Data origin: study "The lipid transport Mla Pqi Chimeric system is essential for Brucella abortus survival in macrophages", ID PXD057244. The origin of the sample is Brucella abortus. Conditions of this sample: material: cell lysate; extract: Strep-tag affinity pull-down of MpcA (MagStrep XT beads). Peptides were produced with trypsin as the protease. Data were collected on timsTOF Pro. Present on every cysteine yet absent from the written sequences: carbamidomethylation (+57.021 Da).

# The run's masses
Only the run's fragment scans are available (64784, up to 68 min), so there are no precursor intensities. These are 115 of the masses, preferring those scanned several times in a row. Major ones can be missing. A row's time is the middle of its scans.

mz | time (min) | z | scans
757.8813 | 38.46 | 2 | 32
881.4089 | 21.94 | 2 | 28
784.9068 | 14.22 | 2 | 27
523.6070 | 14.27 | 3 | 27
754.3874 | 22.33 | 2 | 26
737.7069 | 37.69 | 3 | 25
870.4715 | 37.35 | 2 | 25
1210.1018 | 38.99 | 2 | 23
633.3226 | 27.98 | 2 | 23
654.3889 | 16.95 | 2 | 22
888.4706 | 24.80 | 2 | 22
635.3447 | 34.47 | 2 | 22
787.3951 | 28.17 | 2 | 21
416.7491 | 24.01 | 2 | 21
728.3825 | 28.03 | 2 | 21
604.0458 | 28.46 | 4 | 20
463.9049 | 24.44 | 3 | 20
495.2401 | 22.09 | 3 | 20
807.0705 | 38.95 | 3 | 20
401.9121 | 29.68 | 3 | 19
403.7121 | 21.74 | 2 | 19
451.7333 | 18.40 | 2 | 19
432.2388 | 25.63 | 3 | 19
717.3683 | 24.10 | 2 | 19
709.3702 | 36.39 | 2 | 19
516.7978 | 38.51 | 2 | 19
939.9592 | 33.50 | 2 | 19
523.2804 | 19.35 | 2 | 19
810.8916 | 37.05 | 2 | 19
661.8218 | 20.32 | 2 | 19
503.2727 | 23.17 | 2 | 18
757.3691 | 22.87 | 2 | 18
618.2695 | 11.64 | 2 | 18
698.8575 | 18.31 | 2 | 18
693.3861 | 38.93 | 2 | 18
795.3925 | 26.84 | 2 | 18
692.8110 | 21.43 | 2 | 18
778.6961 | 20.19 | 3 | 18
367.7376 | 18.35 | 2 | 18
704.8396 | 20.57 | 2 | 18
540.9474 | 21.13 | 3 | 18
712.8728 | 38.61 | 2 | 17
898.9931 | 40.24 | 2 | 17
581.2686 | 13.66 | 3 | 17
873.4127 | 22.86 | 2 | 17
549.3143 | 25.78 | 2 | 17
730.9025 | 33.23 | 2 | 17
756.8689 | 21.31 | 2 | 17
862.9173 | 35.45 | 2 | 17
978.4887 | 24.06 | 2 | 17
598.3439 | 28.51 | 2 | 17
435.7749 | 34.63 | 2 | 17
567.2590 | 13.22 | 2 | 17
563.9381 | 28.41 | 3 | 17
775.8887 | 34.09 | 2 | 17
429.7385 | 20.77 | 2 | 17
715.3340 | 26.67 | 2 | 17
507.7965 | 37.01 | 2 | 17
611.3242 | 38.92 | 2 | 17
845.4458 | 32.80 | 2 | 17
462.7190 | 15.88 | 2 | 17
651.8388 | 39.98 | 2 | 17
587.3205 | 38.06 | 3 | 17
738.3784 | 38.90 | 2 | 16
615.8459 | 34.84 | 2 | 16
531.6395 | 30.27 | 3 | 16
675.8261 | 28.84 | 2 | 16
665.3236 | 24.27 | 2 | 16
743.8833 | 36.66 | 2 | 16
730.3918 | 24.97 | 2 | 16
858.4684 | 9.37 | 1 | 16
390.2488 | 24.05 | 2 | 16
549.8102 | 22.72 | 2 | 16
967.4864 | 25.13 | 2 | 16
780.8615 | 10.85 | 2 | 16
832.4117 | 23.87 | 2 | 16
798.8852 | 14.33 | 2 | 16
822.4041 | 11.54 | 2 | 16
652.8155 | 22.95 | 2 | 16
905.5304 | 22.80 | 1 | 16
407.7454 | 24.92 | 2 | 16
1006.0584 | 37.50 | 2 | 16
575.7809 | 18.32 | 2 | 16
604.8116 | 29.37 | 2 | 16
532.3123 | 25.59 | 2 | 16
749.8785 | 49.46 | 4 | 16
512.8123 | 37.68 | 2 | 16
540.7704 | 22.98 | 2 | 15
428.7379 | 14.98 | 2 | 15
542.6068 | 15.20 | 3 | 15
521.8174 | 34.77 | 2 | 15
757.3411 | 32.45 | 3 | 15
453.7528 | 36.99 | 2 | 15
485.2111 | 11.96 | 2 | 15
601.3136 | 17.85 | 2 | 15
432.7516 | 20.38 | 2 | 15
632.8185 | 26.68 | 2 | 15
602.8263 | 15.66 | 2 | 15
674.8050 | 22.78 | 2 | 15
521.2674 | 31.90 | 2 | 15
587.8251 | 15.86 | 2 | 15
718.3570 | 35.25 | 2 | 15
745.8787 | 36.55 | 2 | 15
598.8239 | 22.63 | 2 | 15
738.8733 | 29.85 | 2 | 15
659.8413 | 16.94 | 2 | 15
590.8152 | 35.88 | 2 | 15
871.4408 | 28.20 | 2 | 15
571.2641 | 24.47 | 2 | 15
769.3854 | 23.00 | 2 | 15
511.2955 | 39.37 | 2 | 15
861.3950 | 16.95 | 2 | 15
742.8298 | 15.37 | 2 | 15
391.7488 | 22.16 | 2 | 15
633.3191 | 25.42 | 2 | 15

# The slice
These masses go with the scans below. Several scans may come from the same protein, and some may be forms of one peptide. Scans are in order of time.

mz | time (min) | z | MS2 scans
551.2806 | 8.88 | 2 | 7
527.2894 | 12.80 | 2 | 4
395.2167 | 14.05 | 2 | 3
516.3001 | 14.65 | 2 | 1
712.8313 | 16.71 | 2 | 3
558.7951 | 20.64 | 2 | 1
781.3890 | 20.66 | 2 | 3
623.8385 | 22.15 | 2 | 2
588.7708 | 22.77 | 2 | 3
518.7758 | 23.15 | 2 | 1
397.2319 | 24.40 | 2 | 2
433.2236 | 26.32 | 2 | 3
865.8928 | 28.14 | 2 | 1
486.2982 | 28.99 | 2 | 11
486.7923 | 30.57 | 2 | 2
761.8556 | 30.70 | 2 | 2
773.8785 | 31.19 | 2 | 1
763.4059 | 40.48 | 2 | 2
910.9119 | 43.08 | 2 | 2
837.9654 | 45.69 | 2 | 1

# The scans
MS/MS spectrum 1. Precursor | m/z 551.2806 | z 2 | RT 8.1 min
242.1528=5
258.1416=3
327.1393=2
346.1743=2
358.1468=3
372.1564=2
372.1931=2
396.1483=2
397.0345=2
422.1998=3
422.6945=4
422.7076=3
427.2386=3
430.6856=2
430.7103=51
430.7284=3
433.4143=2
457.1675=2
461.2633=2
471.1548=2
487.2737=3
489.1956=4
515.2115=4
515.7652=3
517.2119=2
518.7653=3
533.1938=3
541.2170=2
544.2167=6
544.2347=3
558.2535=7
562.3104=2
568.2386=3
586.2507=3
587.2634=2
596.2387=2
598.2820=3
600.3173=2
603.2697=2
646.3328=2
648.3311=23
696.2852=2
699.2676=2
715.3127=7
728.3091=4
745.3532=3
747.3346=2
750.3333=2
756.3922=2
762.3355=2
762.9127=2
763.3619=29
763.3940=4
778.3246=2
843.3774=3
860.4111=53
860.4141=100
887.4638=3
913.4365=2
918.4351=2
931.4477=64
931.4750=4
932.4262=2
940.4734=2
Marked peaks: 648.3311 = y6; 763.3619 = y7 +D; 860.4111 = y8 +P; 430.7103 = y8++; 931.4477 = y9 +A; 515.7652 = y10++ +V; 242.1528 = b3 +AVA; 258.1416 = y2-NH3; 745.3532 = y7-H2O; 843.3774 = y8-NH3; 422.1998 = y8-NH3++; 913.4365 = y9-H2O; 515.2115 = int. PDSTN; 586.2507 = int. PDSTNA
Sequence: AVAPDSTNAQK [0.99]
From: ABC transporter, periplasmic substrate-binding protein (BruAb2_0952, Q576V0)

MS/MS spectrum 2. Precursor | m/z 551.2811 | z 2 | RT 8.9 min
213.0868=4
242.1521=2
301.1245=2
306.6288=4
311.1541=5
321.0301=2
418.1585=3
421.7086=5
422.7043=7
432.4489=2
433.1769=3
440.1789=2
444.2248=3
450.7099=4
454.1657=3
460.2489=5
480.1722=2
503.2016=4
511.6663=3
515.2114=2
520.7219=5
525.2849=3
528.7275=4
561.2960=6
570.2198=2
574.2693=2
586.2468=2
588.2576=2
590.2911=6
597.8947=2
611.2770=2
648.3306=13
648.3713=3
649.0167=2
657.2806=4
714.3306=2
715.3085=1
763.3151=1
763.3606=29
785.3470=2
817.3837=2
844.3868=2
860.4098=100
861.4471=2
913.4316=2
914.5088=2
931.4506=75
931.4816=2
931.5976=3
The same precursor as scan 1. Recurring here: that scan's b3, y6, y7, y8 and y9.
Marked peaks: 460.2489 = y4; 561.2960 = y5 +T; 648.3306 = y6 +S; 763.3606 = y7 +D; 860.4098 = y8 +P; 931.4506 = y9 +A; 242.1521 = b3 +AVA; 421.7086 = y8-H2O++; 913.4316 = y9-H2O; 213.0868 = int. PD; 418.1585 = int. DSTN; 515.2114 = int. PDSTN; 586.2468 = int. PDSTNA
Sequence: AVAPDSTNAQK [0.99]
From: ABC transporter, periplasmic substrate-binding protein (BruAb2_0952, Q576V0)

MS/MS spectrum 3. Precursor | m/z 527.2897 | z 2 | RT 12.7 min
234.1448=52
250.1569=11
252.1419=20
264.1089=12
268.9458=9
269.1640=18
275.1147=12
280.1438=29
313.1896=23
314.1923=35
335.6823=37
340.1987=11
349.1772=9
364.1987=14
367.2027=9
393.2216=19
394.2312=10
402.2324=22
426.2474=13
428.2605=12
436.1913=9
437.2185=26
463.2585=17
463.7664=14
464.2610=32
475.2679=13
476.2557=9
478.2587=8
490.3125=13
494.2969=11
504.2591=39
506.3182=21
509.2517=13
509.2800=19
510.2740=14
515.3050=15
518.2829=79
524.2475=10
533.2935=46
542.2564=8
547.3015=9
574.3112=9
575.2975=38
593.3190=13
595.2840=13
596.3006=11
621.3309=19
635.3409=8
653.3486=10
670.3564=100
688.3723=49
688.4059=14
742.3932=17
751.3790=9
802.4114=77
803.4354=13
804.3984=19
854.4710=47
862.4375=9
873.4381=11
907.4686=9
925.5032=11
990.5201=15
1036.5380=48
Marked peaks: 234.1448 = y2 +SK; 349.1772 = y3 +D; 533.2935 = y5 +AI; 670.3564 = y6 +H; 335.6823 = y6++; 854.4710 = y8 +LA; 925.5032 = y9 +A; 463.2585 = y9++; 313.1896 = b3 +QAL; 907.4686 = b9; 367.2027 = b4-NH3; 504.2591 = b5-NH3; 252.1419 = b5-H2O++; 574.3112 = b6-H2O; 575.2975 = b6-NH3; 688.3723 = b7-NH3; 802.4114 = b8-H2O; 518.2829 = precursor-H2O++; 280.1438 = int. AHA; 437.2185 = int. HAID
Sequence: QALAHAIDSK [0.99]
From: ABC transporter, periplasmic substrate-binding protein (BruAb2_0952, Q576V0)

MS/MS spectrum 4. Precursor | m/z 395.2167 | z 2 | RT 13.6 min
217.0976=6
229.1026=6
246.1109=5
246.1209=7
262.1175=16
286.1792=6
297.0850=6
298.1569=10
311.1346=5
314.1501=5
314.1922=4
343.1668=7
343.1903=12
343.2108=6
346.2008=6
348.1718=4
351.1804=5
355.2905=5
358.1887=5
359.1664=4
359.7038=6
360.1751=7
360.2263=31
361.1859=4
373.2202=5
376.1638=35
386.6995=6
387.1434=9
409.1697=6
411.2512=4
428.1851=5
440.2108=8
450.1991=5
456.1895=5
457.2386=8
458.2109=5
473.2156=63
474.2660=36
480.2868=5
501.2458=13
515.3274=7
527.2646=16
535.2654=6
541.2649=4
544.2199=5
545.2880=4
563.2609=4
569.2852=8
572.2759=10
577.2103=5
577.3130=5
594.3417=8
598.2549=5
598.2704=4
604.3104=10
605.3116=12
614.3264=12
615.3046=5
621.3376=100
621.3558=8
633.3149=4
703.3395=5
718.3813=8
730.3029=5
Marked peaks: 360.2263 = y3 +NVK; 474.2660 = y4 +N; 621.3376 = y5 +F; 718.3813 = y6 +P; 359.7038 = y6++; 457.2386 = y4-NH3; 604.3104 = y5-NH3; 351.1804 = y6-NH3++; 298.1569 = b3-H2O; 386.6995 = precursor-NH3++; 376.1638 = int. FNN; 473.2156 = int. PFNN
Sequence: APFNNVK [0.90]
From: ABC transporter, periplasmic substrate-binding protein (BruAb2_0952, Q576V0)

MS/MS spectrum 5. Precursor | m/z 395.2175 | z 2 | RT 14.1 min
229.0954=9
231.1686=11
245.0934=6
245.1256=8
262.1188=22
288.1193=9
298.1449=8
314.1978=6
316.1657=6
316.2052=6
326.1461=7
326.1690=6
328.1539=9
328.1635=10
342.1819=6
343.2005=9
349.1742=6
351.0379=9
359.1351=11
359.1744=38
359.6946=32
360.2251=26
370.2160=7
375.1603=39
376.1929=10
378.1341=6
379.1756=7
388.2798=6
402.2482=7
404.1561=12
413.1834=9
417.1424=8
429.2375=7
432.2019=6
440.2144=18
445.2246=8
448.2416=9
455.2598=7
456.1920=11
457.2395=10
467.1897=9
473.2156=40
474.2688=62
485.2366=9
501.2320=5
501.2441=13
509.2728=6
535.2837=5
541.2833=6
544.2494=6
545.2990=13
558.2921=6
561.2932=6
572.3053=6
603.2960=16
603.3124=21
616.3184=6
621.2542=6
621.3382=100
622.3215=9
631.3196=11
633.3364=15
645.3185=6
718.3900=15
Same precursor as scan 4 and at about the same time. The peaks in common include that scan's y3, y4, y5, y6 and y6++.
Marked peaks: 360.2251 = y3 +NVK; 474.2688 = y4 +N; 621.3382 = y5 +F; 718.3900 = y6 +P; 359.6946 = y6++; 316.1657 = b3 +APF; 544.2494 = b5 +NN; 343.2005 = y3-NH3; 457.2395 = y4-NH3; 413.1834 = b4-NH3; 328.1635 = int. NNV; 359.1744 = int. PFN; 473.2156 = int. PFNN
Sequence: APFNNVK [0.99]
From: ABC transporter, periplasmic substrate-binding protein (BruAb2_0952, Q576V0)

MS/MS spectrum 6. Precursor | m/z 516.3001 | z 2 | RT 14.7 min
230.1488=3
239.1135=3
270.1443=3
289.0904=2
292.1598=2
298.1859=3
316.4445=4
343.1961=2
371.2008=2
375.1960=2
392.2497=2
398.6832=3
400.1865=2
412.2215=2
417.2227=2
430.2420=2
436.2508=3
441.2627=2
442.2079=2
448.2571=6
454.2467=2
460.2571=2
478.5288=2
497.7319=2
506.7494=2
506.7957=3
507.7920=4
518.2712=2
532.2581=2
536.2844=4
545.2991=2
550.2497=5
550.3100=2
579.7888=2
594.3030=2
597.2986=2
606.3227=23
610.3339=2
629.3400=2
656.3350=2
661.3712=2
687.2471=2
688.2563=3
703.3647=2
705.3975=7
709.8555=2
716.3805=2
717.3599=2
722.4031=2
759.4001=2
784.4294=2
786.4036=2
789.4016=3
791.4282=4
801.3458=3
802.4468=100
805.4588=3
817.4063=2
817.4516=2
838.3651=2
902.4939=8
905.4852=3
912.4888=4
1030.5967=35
Marked peaks: 448.2571 = y4; 606.3227 = y6 +GT; 705.3975 = y7 +V; 802.4468 = y8 +P; 230.1488 = b2 +TK; 430.2420 = y4-H2O; 784.4294 = y8-H2O; 507.7920 = precursor-NH3++; 412.2215 = int. PVGTG
Sequence: TKPVGTGPFK [0.90]
From: ABC transporter, periplasmic substrate-binding protein (BruAb2_0952, Q576V0)

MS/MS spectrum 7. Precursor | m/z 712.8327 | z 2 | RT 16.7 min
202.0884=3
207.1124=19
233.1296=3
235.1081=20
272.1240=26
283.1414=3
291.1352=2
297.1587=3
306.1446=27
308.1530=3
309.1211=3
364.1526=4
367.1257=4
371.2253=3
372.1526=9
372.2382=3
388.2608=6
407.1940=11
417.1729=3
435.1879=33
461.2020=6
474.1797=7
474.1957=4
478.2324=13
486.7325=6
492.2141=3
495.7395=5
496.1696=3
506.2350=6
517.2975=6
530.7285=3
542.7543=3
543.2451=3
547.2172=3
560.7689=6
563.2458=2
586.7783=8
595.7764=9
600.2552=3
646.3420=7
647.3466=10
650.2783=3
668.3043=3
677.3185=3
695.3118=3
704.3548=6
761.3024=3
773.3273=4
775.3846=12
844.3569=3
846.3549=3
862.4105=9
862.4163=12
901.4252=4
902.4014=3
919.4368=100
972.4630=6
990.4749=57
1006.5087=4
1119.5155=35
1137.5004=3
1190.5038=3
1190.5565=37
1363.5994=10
Marked peaks: 517.2975 = y4; 646.3420 = y5 +E; 775.3846 = y6 +E; 862.4163 = y7 +S; 919.4368 = y8 +G; 990.4749 = y9 +A; 495.7395 = y9++; 1119.5155 = y10 +E; 1190.5565 = y11 +A; 595.7764 = y11++; 677.3185 = y12++ +Y; 235.1081 = b2 +AY; 306.1446 = b3 +A; 435.1879 = b4 +E; 563.2458 = b6 +AG; 650.2783 = b7 +S; 371.2253 = y3-NH3; 901.4252 = y8-H2O; 972.4630 = y9-H2O; 486.7325 = y9-H2O++; 586.7783 = y11-H2O++; 668.3043 = y12-H2O++; 417.1729 = b4-H2O; 207.1124 = a2; 407.1940 = a4; 272.1240 = int. AEA; 364.1526 = int. YAE
Sequence: AYAEAGSEEEQLK [0.99]
From: ABC transporter, periplasmic substrate-binding protein (BruAb2_0952, Q576V0)

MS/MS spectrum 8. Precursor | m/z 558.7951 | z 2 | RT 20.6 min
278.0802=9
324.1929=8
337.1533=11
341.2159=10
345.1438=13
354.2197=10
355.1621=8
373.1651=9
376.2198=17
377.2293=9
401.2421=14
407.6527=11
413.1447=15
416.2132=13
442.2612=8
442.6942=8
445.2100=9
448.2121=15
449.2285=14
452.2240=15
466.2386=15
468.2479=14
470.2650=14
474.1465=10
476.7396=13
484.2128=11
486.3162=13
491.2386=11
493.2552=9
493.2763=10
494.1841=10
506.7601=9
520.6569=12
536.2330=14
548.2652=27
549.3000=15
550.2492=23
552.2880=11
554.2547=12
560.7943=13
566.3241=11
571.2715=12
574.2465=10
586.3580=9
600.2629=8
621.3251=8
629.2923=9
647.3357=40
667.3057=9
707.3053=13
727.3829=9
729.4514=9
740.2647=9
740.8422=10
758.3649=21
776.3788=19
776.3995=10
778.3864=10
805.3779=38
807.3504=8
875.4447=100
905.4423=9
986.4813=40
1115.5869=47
Marked peaks: 376.2198 = y4; 491.2386 = y5 +D; 548.2652 = y6 +G; 647.3357 = y7 +V; 776.3788 = y8 +E; 875.4447 = y9 +V; 341.2159 = b3 +LQV; 470.2650 = b4 +E; 758.3649 = y8-H2O; 986.4813 = y10-NH3; 493.2552 = y10-H2O++; 324.1929 = b3-NH3
Sequence: LQVEVGDTAGK [0.90]
From: ABC transporter, periplasmic substrate-binding protein (BruAb2_0952, Q576V0)

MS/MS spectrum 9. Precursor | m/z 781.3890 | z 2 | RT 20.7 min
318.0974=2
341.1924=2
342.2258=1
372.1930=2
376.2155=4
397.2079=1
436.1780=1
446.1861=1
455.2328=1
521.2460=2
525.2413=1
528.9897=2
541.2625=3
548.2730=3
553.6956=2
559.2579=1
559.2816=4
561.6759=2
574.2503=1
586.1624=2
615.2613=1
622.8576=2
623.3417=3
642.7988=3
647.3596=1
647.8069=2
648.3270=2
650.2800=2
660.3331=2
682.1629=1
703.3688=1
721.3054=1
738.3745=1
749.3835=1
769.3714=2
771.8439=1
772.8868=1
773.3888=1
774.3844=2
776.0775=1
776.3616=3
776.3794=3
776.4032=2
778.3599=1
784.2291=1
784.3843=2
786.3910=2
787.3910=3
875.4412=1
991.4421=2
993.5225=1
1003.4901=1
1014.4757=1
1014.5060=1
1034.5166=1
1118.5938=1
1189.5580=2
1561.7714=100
Relative to scan 8, this peptide measures about 445.19 Da heavier. The peaks in common include scan 8's y4, y6, y8 and y9. Shifted by that mass: scan 8's b3 to 786.3910 (b7 here).
Marked peaks: 376.2155 = y4; 548.2730 = y6 +GD; 776.3794 = y8 +EV; 875.4412 = y9 +V; 1003.4901 = y10 +Q; 622.8576 = y12++ +KL; 318.0974 = b3 +SDD; 446.1861 = b4 +K; 559.2816 = b5 +L; 786.3910 = b7 +QV; 1014.5060 = b9 +EV; 541.2625 = b5-H2O; 769.3714 = b7-NH3; 772.8868 = precursor-NH3++; 1561.7714 = precursor; 773.3888 = precursor-NH3++ isotope
Sequence: SDDKLQVEVGDTAGK [0.99]
From: ABC transporter, periplasmic substrate-binding protein (BruAb2_0952, Q576V0)

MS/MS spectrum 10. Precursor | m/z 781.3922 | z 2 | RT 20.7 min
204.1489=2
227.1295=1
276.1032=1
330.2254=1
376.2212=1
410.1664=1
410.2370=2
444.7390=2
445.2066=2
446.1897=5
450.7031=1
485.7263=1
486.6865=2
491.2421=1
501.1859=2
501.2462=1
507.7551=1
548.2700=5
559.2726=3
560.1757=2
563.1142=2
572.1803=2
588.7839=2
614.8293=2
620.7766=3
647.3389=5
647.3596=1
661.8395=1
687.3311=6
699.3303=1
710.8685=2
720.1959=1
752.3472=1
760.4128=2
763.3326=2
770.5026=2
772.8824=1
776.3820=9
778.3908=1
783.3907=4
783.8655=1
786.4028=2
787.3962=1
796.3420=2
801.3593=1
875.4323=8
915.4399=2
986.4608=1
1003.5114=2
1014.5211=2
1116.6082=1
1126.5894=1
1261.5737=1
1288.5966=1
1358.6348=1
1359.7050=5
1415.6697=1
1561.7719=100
The same precursor as scan 9 and at about the same time. Recurring here: that scan's b4, b5, b7, b9, y4, y6, y8 and y10.
Marked peaks: 376.2212 = y4; 491.2421 = y5 +D; 548.2700 = y6 +G; 647.3389 = y7 +V; 776.3820 = y8 +E; 1003.5114 = y10 +QV; 1116.6082 = y11 +L; 1359.7050 = y13 +DK; 446.1897 = b4; 559.2726 = b5 +L; 687.3311 = b6 +Q; 786.4028 = b7 +V; 915.4399 = b8 +E; 1014.5211 = b9 +V; 507.7551 = b9++; 1358.6348 = b13; 1415.6697 = b14 +G; 699.3303 = b14-H2O++; 772.8824 = precursor-NH3++; 1561.7719 = precursor
Sequence: SDDKLQVEVGDTAGK [0.99]
From: ABC transporter, periplasmic substrate-binding protein (BruAb2_0952, Q576V0)

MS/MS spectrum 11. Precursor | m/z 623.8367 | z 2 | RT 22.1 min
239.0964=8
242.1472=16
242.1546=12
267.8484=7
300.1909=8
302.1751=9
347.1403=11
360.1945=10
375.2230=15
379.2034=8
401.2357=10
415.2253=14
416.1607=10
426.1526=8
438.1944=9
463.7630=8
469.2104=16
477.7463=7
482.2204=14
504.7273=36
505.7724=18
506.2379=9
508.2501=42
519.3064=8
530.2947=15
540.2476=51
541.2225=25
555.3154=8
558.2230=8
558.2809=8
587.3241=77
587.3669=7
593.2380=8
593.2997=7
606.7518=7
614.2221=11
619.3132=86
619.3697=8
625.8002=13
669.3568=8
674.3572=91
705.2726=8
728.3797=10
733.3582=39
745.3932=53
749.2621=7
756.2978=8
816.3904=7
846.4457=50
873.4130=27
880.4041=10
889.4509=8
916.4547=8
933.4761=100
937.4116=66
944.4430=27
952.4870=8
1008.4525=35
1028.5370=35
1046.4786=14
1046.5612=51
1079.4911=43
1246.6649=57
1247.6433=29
Marked peaks: -
Sequence: not identified

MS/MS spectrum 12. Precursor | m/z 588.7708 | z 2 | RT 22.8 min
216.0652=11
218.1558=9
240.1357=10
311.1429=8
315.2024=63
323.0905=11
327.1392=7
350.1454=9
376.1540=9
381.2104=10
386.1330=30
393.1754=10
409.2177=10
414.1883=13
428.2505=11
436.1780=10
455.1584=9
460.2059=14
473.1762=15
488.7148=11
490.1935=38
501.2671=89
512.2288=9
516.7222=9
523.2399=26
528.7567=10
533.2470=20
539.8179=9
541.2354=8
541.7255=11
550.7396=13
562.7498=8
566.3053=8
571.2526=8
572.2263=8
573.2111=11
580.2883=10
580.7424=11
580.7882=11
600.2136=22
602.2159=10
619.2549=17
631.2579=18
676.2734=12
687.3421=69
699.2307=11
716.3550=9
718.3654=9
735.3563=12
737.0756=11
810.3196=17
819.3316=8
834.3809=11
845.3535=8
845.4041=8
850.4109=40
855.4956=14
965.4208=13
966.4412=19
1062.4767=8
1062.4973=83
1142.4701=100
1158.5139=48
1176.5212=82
Marked peaks: 315.2024 = y3 +PAK; 501.2671 = y5 +GE; 687.3421 = y6 +W; 850.4109 = y7 +Y; 1062.4973 = y9 +PD; 490.1935 = b4; 676.2734 = b5 +W; 523.2399 = y9-NH3++; 619.2549 = int. PDYWG
Sequence: NPDYWGEPAK [0.99]
From: ABC transporter, periplasmic substrate-binding protein (BruAb2_0952, Q576V0)

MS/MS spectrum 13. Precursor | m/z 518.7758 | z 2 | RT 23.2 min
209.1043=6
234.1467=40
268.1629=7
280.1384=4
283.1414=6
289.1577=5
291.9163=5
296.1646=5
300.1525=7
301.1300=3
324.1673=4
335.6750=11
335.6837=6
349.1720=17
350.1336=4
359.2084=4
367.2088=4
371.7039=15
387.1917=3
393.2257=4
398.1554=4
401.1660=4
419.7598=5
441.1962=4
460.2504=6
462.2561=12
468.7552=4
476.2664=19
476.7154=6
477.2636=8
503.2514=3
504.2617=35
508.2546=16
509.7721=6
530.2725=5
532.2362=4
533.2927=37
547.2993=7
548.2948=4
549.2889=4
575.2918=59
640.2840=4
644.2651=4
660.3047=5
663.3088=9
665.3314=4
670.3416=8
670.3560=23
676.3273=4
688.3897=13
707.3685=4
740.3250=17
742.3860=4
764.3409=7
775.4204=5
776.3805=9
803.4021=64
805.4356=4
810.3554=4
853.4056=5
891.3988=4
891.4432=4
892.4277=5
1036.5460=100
Against scan 3, this peptide measures about 17.03 Da lighter. Shared peaks include scan 3's y2, y3, y5, y6 and y6++. Moved by the same mass: scan 3's b3 to 296.1646.
Marked peaks: 234.1467 = y2 +SK; 349.1720 = y3 +D; 462.2561 = y4 +I; 533.2927 = y5 +A; 670.3560 = y6 +H; 335.6837 = y6++; 296.1646 = b3 +(-17.03)-QAL; 504.2617 = b5 +AH; 575.2918 = b6 +A; 688.3897 = b7 +I; 803.4021 = b8 +D; 268.1629 = a3; 476.2664 = a5; 547.2993 = a6; 509.7721 = precursor-H2O++; 1036.5460 = precursor; 209.1043 = int. AH; 387.1917 = int. AIDS; 393.2257 = int. ALAH
Sequence: (-17.03)-QALAHAIDSK [0.99]
From: ABC transporter, periplasmic substrate-binding protein (BruAb2_0952, Q576V0)

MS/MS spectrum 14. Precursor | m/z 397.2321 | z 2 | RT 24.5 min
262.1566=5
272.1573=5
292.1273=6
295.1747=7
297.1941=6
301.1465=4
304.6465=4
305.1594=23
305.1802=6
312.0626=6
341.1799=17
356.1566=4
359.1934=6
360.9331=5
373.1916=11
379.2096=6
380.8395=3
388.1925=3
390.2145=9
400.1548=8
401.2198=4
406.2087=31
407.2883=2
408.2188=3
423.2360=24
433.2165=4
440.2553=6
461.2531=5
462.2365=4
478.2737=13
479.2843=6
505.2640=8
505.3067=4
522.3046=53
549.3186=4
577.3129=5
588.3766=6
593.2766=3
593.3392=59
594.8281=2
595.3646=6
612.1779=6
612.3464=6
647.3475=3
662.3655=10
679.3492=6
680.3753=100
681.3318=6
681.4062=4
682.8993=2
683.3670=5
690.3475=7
Marked peaks: 423.2360 = y3 +TFR; 522.3046 = y4 +V; 593.3392 = y5 +A; 680.3753 = y6 +S; 272.1573 = b3 +LSA; 305.1594 = y2-NH3; 406.2087 = y3-NH3; 662.3655 = y6-H2O; 359.1934 = int. SAVT
Sequence: LSAVTFR [0.98]
From: ABC transporter, periplasmic substrate-binding protein (BruAb2_0952, Q576V0)

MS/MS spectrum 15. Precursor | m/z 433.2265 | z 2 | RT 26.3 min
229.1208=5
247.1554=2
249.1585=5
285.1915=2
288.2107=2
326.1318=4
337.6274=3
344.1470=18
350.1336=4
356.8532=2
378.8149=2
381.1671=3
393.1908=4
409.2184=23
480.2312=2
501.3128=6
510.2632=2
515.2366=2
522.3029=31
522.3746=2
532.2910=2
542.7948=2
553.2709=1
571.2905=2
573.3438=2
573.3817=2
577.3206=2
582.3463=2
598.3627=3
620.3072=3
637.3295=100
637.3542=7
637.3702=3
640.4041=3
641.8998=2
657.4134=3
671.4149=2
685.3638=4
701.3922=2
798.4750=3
Marked peaks: 409.2184 = y3 +YAR; 522.3029 = y4 +I; 637.3295 = y5 +D; 229.1208 = b2 +DL; 344.1470 = b3 +D; 620.3072 = y5-NH3; 326.1318 = b3-H2O
Sequence: DLDIYAR [0.95]
From: ABC transporter, periplasmic substrate-binding protein (BruAb2_0952, Q576V0)

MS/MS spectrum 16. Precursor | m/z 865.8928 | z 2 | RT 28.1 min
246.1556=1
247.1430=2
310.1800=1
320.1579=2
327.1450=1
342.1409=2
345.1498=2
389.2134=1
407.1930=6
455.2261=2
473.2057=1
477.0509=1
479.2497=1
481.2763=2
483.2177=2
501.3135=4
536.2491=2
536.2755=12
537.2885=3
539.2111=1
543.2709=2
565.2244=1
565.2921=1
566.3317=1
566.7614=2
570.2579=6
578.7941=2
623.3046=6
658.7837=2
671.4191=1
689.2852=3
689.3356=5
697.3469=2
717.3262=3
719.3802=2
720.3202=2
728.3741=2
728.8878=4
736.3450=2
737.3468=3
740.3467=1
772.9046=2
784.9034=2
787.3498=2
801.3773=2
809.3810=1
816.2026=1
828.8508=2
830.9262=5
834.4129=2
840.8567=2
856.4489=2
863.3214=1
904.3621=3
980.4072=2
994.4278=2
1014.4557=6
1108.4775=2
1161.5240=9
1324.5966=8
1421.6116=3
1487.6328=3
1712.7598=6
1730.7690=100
Marked peaks: 310.1800 = y2 +YK; 536.2755 = y4 +PE; 623.3046 = y5 +S; 737.3468 = y6 +N; 1014.4557 = y8 +NY; 1161.5240 = y9 +F; 1324.5966 = y10 +Y; 1487.6328 = y11 +Y; 407.1930 = b3 +DKY; 570.2579 = b4 +Y; 717.3262 = b5 +F; 994.4278 = b7 +NY; 1108.4775 = b8 +N; 1421.6116 = b11 +SPE; 720.3202 = y6-NH3; 689.3356 = a5; 1730.7690 = precursor
Sequence: DKYYFNYNSPEYK [0.99]
From: ABC transporter, periplasmic substrate-binding protein (BruAb2_0952, Q576V0)

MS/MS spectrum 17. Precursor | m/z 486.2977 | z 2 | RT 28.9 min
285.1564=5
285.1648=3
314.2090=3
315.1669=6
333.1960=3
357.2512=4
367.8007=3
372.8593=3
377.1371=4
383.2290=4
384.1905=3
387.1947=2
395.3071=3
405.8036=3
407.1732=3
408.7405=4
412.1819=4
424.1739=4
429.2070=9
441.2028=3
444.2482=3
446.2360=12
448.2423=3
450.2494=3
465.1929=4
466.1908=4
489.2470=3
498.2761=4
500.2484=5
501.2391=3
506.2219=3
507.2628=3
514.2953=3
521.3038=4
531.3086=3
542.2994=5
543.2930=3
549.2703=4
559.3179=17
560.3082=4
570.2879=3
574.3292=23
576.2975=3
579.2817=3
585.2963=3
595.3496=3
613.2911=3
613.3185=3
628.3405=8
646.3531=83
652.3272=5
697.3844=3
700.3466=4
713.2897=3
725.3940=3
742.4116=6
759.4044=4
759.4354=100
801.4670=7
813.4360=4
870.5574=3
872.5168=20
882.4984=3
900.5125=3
Marked peaks: 446.2360 = y4; 559.3179 = y5 +L; 646.3531 = y6 +S; 759.4354 = y7 +L; 872.5168 = y8 +L; 315.1669 = y3-NH3; 429.2070 = y4-NH3; 542.2994 = y5-NH3; 628.3405 = y6-H2O; 742.4116 = y7-NH3; 314.2090 = int. LLS
Sequence: VLLSLNNAK [0.99]
From: ABC transporter, periplasmic substrate-binding protein (BruAb2_0952, Q576V0)

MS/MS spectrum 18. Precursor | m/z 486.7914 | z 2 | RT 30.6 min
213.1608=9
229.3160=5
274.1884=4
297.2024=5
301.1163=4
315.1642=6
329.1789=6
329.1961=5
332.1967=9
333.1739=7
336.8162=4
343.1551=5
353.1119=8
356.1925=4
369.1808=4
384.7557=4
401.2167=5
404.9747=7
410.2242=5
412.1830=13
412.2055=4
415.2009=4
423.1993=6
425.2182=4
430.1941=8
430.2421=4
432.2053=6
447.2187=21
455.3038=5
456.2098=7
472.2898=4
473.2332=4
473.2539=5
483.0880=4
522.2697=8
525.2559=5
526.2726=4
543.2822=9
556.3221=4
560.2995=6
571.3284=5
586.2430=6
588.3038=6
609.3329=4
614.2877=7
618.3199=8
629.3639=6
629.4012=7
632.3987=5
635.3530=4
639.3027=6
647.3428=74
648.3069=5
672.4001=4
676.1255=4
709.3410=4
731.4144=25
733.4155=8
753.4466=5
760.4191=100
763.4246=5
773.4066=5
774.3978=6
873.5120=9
Relative to scan 17, the neutral mass is about 0.99 Da heavier. Shifted by that mass: scan 17's y4 to 447.2187, y5 to 560.2995, y6 to 647.3428, y7 to 760.4191, y8 to 873.5120.
Marked peaks: 332.1967 = y3 +NAK; 447.2187 = y4 +N(+0.98); 560.2995 = y5 +L; 647.3428 = y6 +S; 760.4191 = y7 +L; 873.5120 = y8 +L; 213.1608 = b2 +VL; 315.1642 = y3-NH3; 430.1941 = y4-NH3; 543.2822 = y5-NH3; 301.1163 = int. N(+0.98)NA
Sequence: VLLSLN(+0.98)NAK [0.80]; or VLLSLNN(+0.98)AK [0.15]
From: ABC transporter, periplasmic substrate-binding protein (BruAb2_0952, Q576V0)

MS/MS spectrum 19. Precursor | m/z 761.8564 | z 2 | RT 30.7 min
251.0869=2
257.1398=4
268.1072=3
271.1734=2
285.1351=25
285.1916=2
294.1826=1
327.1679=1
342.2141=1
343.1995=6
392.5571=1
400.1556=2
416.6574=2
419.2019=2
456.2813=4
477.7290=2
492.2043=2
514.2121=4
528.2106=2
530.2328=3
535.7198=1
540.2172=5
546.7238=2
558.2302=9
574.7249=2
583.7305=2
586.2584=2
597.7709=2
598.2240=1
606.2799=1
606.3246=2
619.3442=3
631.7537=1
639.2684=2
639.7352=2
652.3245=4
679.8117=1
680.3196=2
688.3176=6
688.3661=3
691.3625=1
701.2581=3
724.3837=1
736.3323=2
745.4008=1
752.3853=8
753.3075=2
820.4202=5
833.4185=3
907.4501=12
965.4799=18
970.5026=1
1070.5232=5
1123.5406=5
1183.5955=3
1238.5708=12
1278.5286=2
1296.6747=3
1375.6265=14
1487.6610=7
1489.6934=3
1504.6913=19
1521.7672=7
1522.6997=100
Marked peaks: 606.3246 = y5; 965.4799 = y8 +PFD; 1123.5406 = y10 +GT; 1238.5708 = y11 +D; 1375.6265 = y12 +H; 688.3176 = y12++; 285.1351 = b2 +FH; 400.1556 = b3 +D; 558.2302 = b5 +GT; 639.2684 = b11++; 679.8117 = y12-NH3++; 540.2172 = b5-H2O; 257.1398 = a2; 530.2328 = a5; 1522.6997 = precursor; 680.3196 = y12-NH3++ isotope
Sequence: FHDGTPFDCSIVK [0.99]
From: ABC transporter, periplasmic substrate-binding protein (BruAb2_0952, Q576V0)

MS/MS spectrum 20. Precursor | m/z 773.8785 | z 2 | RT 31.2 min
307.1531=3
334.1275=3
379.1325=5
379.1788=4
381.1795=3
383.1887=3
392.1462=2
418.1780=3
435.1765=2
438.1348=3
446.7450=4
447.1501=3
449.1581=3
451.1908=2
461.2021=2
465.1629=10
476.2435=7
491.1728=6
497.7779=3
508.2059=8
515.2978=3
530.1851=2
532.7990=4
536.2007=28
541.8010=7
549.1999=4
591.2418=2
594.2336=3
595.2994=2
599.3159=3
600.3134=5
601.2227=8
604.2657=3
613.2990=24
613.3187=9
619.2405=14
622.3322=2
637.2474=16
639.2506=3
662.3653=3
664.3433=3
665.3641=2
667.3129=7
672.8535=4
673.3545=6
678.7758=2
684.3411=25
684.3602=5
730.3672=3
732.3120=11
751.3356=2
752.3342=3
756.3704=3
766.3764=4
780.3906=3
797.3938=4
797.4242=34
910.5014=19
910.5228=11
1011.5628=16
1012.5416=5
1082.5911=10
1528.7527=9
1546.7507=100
Marked peaks: 476.2435 = y4; 613.2990 = y5 +H; 684.3411 = y6 +A; 797.4242 = y7 +I; 910.5014 = y8 +I; 1011.5628 = y9 +T; 1082.5911 = y10 +A; 541.8010 = y10++; 599.3159 = y11++ +D; 672.8535 = y12++ +F; 730.3672 = y13++ +D; 465.1629 = b4; 536.2007 = b5 +A; 637.2474 = b6 +T; 595.2994 = y5-H2O; 667.3129 = y6-NH3; 780.3906 = y7-NH3; 446.7450 = y8-H2O++; 497.7779 = y9-NH3++; 532.7990 = y10-H2O++; 664.3433 = y12-NH3++; 447.1501 = b4-H2O; 619.2405 = b6-H2O; 732.3120 = b7-H2O; 508.2059 = a5; 1546.7507 = precursor; 673.3545 = y12++ isotope
Sequence: SDFDATIIAHTEAR [0.99]
From: ABC transporter, periplasmic substrate-binding protein (BruAb2_0952, Q576V0)

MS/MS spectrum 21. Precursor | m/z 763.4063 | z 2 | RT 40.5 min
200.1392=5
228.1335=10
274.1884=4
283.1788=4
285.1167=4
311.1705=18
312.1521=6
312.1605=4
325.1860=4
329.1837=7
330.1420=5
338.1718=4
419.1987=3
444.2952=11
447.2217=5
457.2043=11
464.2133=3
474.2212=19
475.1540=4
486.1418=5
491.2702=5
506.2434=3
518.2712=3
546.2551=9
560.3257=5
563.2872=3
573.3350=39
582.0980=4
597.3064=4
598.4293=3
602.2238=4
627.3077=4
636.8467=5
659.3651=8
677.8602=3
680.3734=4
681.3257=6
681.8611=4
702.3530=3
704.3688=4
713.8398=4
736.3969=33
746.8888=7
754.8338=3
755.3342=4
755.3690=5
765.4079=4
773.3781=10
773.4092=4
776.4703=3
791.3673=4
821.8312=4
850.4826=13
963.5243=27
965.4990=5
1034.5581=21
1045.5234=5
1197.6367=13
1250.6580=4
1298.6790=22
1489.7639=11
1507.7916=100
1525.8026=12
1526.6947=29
Marked peaks: 274.1884 = y2 +VR; 444.2952 = y4 +GL; 573.3350 = y5 +E; 736.3969 = y6 +Y; 963.5243 = y8 +NL; 1034.5581 = y9 +A; 1197.6367 = y10 +Y; 1298.6790 = y11 +T; 228.1335 = b2 +QV; 329.1837 = b3 +T; 563.2872 = b5 +YA; 311.1705 = b3-H2O; 312.1521 = b3-NH3; 546.2551 = b5-NH3; 773.3781 = b7-NH3; 200.1392 = a2; 1525.8026 = precursor
Sequence: QVTYANLYEGLVR [0.99]
From: ABC transporter, periplasmic substrate-binding protein (BruAb2_0952, Q576V0)

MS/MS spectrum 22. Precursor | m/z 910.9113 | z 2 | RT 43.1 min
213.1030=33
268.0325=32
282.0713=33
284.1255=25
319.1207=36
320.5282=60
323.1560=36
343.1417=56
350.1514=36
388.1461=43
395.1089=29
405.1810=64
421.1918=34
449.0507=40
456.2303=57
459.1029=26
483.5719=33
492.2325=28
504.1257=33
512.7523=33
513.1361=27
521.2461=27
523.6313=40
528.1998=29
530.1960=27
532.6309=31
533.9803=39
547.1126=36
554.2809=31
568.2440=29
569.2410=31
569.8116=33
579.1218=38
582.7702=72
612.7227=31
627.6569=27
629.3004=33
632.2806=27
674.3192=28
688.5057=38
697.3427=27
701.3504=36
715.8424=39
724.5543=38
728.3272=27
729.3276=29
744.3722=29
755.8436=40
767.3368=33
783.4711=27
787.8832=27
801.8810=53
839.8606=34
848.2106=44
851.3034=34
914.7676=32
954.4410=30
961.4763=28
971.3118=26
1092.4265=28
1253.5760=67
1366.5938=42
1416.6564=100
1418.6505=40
Marked peaks: 405.1810 = y3 +WAE; 568.2440 = y4 +Y; 767.3368 = y6 +QA; 343.1417 = b3 +NMP; 456.2303 = b4 +I; 1253.5760 = b12; 1416.6564 = b13 +Y
Sequence: NMPIPADDVTQAYWAE [0.90]
From: ABC transporter, periplasmic substrate-binding protein (BruAb2_0952, Q576V0)

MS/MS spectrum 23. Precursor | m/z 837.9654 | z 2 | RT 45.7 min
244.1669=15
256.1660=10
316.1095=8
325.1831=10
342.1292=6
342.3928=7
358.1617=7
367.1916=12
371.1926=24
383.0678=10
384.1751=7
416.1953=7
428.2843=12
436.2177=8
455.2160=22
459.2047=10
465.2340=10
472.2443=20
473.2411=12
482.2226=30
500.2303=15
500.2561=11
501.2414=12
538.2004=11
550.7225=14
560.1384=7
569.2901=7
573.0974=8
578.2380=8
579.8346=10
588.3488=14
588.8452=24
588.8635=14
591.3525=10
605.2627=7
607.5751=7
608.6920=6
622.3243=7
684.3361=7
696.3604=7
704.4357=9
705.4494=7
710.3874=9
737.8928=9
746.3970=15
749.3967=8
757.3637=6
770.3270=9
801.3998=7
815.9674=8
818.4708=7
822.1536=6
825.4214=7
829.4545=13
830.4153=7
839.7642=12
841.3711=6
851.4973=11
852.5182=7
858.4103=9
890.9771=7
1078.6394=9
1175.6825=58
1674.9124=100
Marked peaks: 244.1669 = y2 +PK; 428.2843 = y4 +AL; 591.3525 = y5 +Y; 704.4357 = y6 +L; 851.4973 = y7 +F; 1078.6394 = y9 +NI; 1175.6825 = y10 +P; 588.3488 = y10++; 710.3874 = y12++ +DE; 256.1660 = b3 +LAA; 371.1926 = b4 +D; 500.2303 = b5 +E; 579.8346 = y10-NH3++; 482.2226 = b5-H2O; 472.2443 = a5; 829.4545 = precursor-NH3++; 1674.9124 = precursor; 342.1292 = int. DEP
Sequence: LAADEPNIFLYALPK [0.90]
From: ABC transporter, periplasmic substrate-binding protein (BruAb2_0952, Q576V0)

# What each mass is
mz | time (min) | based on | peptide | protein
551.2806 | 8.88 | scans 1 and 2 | AVAPDSTNAQK | ABC transporter, periplasmic substrate-binding protein (Q576V0)
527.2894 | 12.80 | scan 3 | QALAHAIDSK | ABC transporter, periplasmic substrate-binding protein (Q576V0)
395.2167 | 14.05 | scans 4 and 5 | APFNNVK | ABC transporter, periplasmic substrate-binding protein (Q576V0)
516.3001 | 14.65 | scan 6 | TKPVGTGPFK | ABC transporter, periplasmic substrate-binding protein (Q576V0)
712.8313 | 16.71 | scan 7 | AYAEAGSEEEQLK | ABC transporter, periplasmic substrate-binding protein (Q576V0)
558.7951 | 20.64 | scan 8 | LQVEVGDTAGK | ABC transporter, periplasmic substrate-binding protein (Q576V0)
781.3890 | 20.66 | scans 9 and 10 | SDDKLQVEVGDTAGK | ABC transporter, periplasmic substrate-binding protein (Q576V0)
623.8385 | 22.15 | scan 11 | not assigned | -
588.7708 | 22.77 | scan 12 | NPDYWGEPAK | ABC transporter, periplasmic substrate-binding protein (Q576V0)
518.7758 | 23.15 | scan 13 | (-17.03)-QALAHAIDSK | ABC transporter, periplasmic substrate-binding protein (Q576V0)
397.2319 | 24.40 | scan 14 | LSAVTFR | ABC transporter, periplasmic substrate-binding protein (Q576V0)
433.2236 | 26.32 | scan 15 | DLDIYAR | ABC transporter, periplasmic substrate-binding protein (Q576V0)
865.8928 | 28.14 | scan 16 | DKYYFNYNSPEYK | ABC transporter, periplasmic substrate-binding protein (Q576V0)
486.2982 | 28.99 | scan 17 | VLLSLNNAK | ABC transporter, periplasmic substrate-binding protein (Q576V0)
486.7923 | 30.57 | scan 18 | VLLSLN(+0.98)NAK (site uncertain) | ABC transporter, periplasmic substrate-binding protein (Q576V0)
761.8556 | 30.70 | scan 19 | FHDGTPFDCSIVK | ABC transporter, periplasmic substrate-binding protein (Q576V0)
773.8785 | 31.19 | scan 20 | SDFDATIIAHTEAR | ABC transporter, periplasmic substrate-binding protein (Q576V0)
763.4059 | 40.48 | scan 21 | QVTYANLYEGLVR | ABC transporter, periplasmic substrate-binding protein (Q576V0)
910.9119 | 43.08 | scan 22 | NMPIPADDVTQAYWAE | ABC transporter, periplasmic substrate-binding protein (Q576V0)
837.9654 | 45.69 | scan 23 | LAADEPNIFLYALPK | ABC transporter, periplasmic substrate-binding protein (Q576V0)

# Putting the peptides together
- Scans 1, 2, 3, 4, 5, 6, 7, 8, 9, 10, 12, 13, 14, 15, 16, 17, 18, 19, 20, 21, 22 and 23: 17 peptides of ABC transporter, periplasmic substrate-binding protein (BruAb2_0952, Q576V0). These scans cover residues 50-62, 96-108, 114-124, 174-183, 198-214, 248-278, 281-290, 390-423, 428-440, 449-463 and 477-492 of its 492 residues.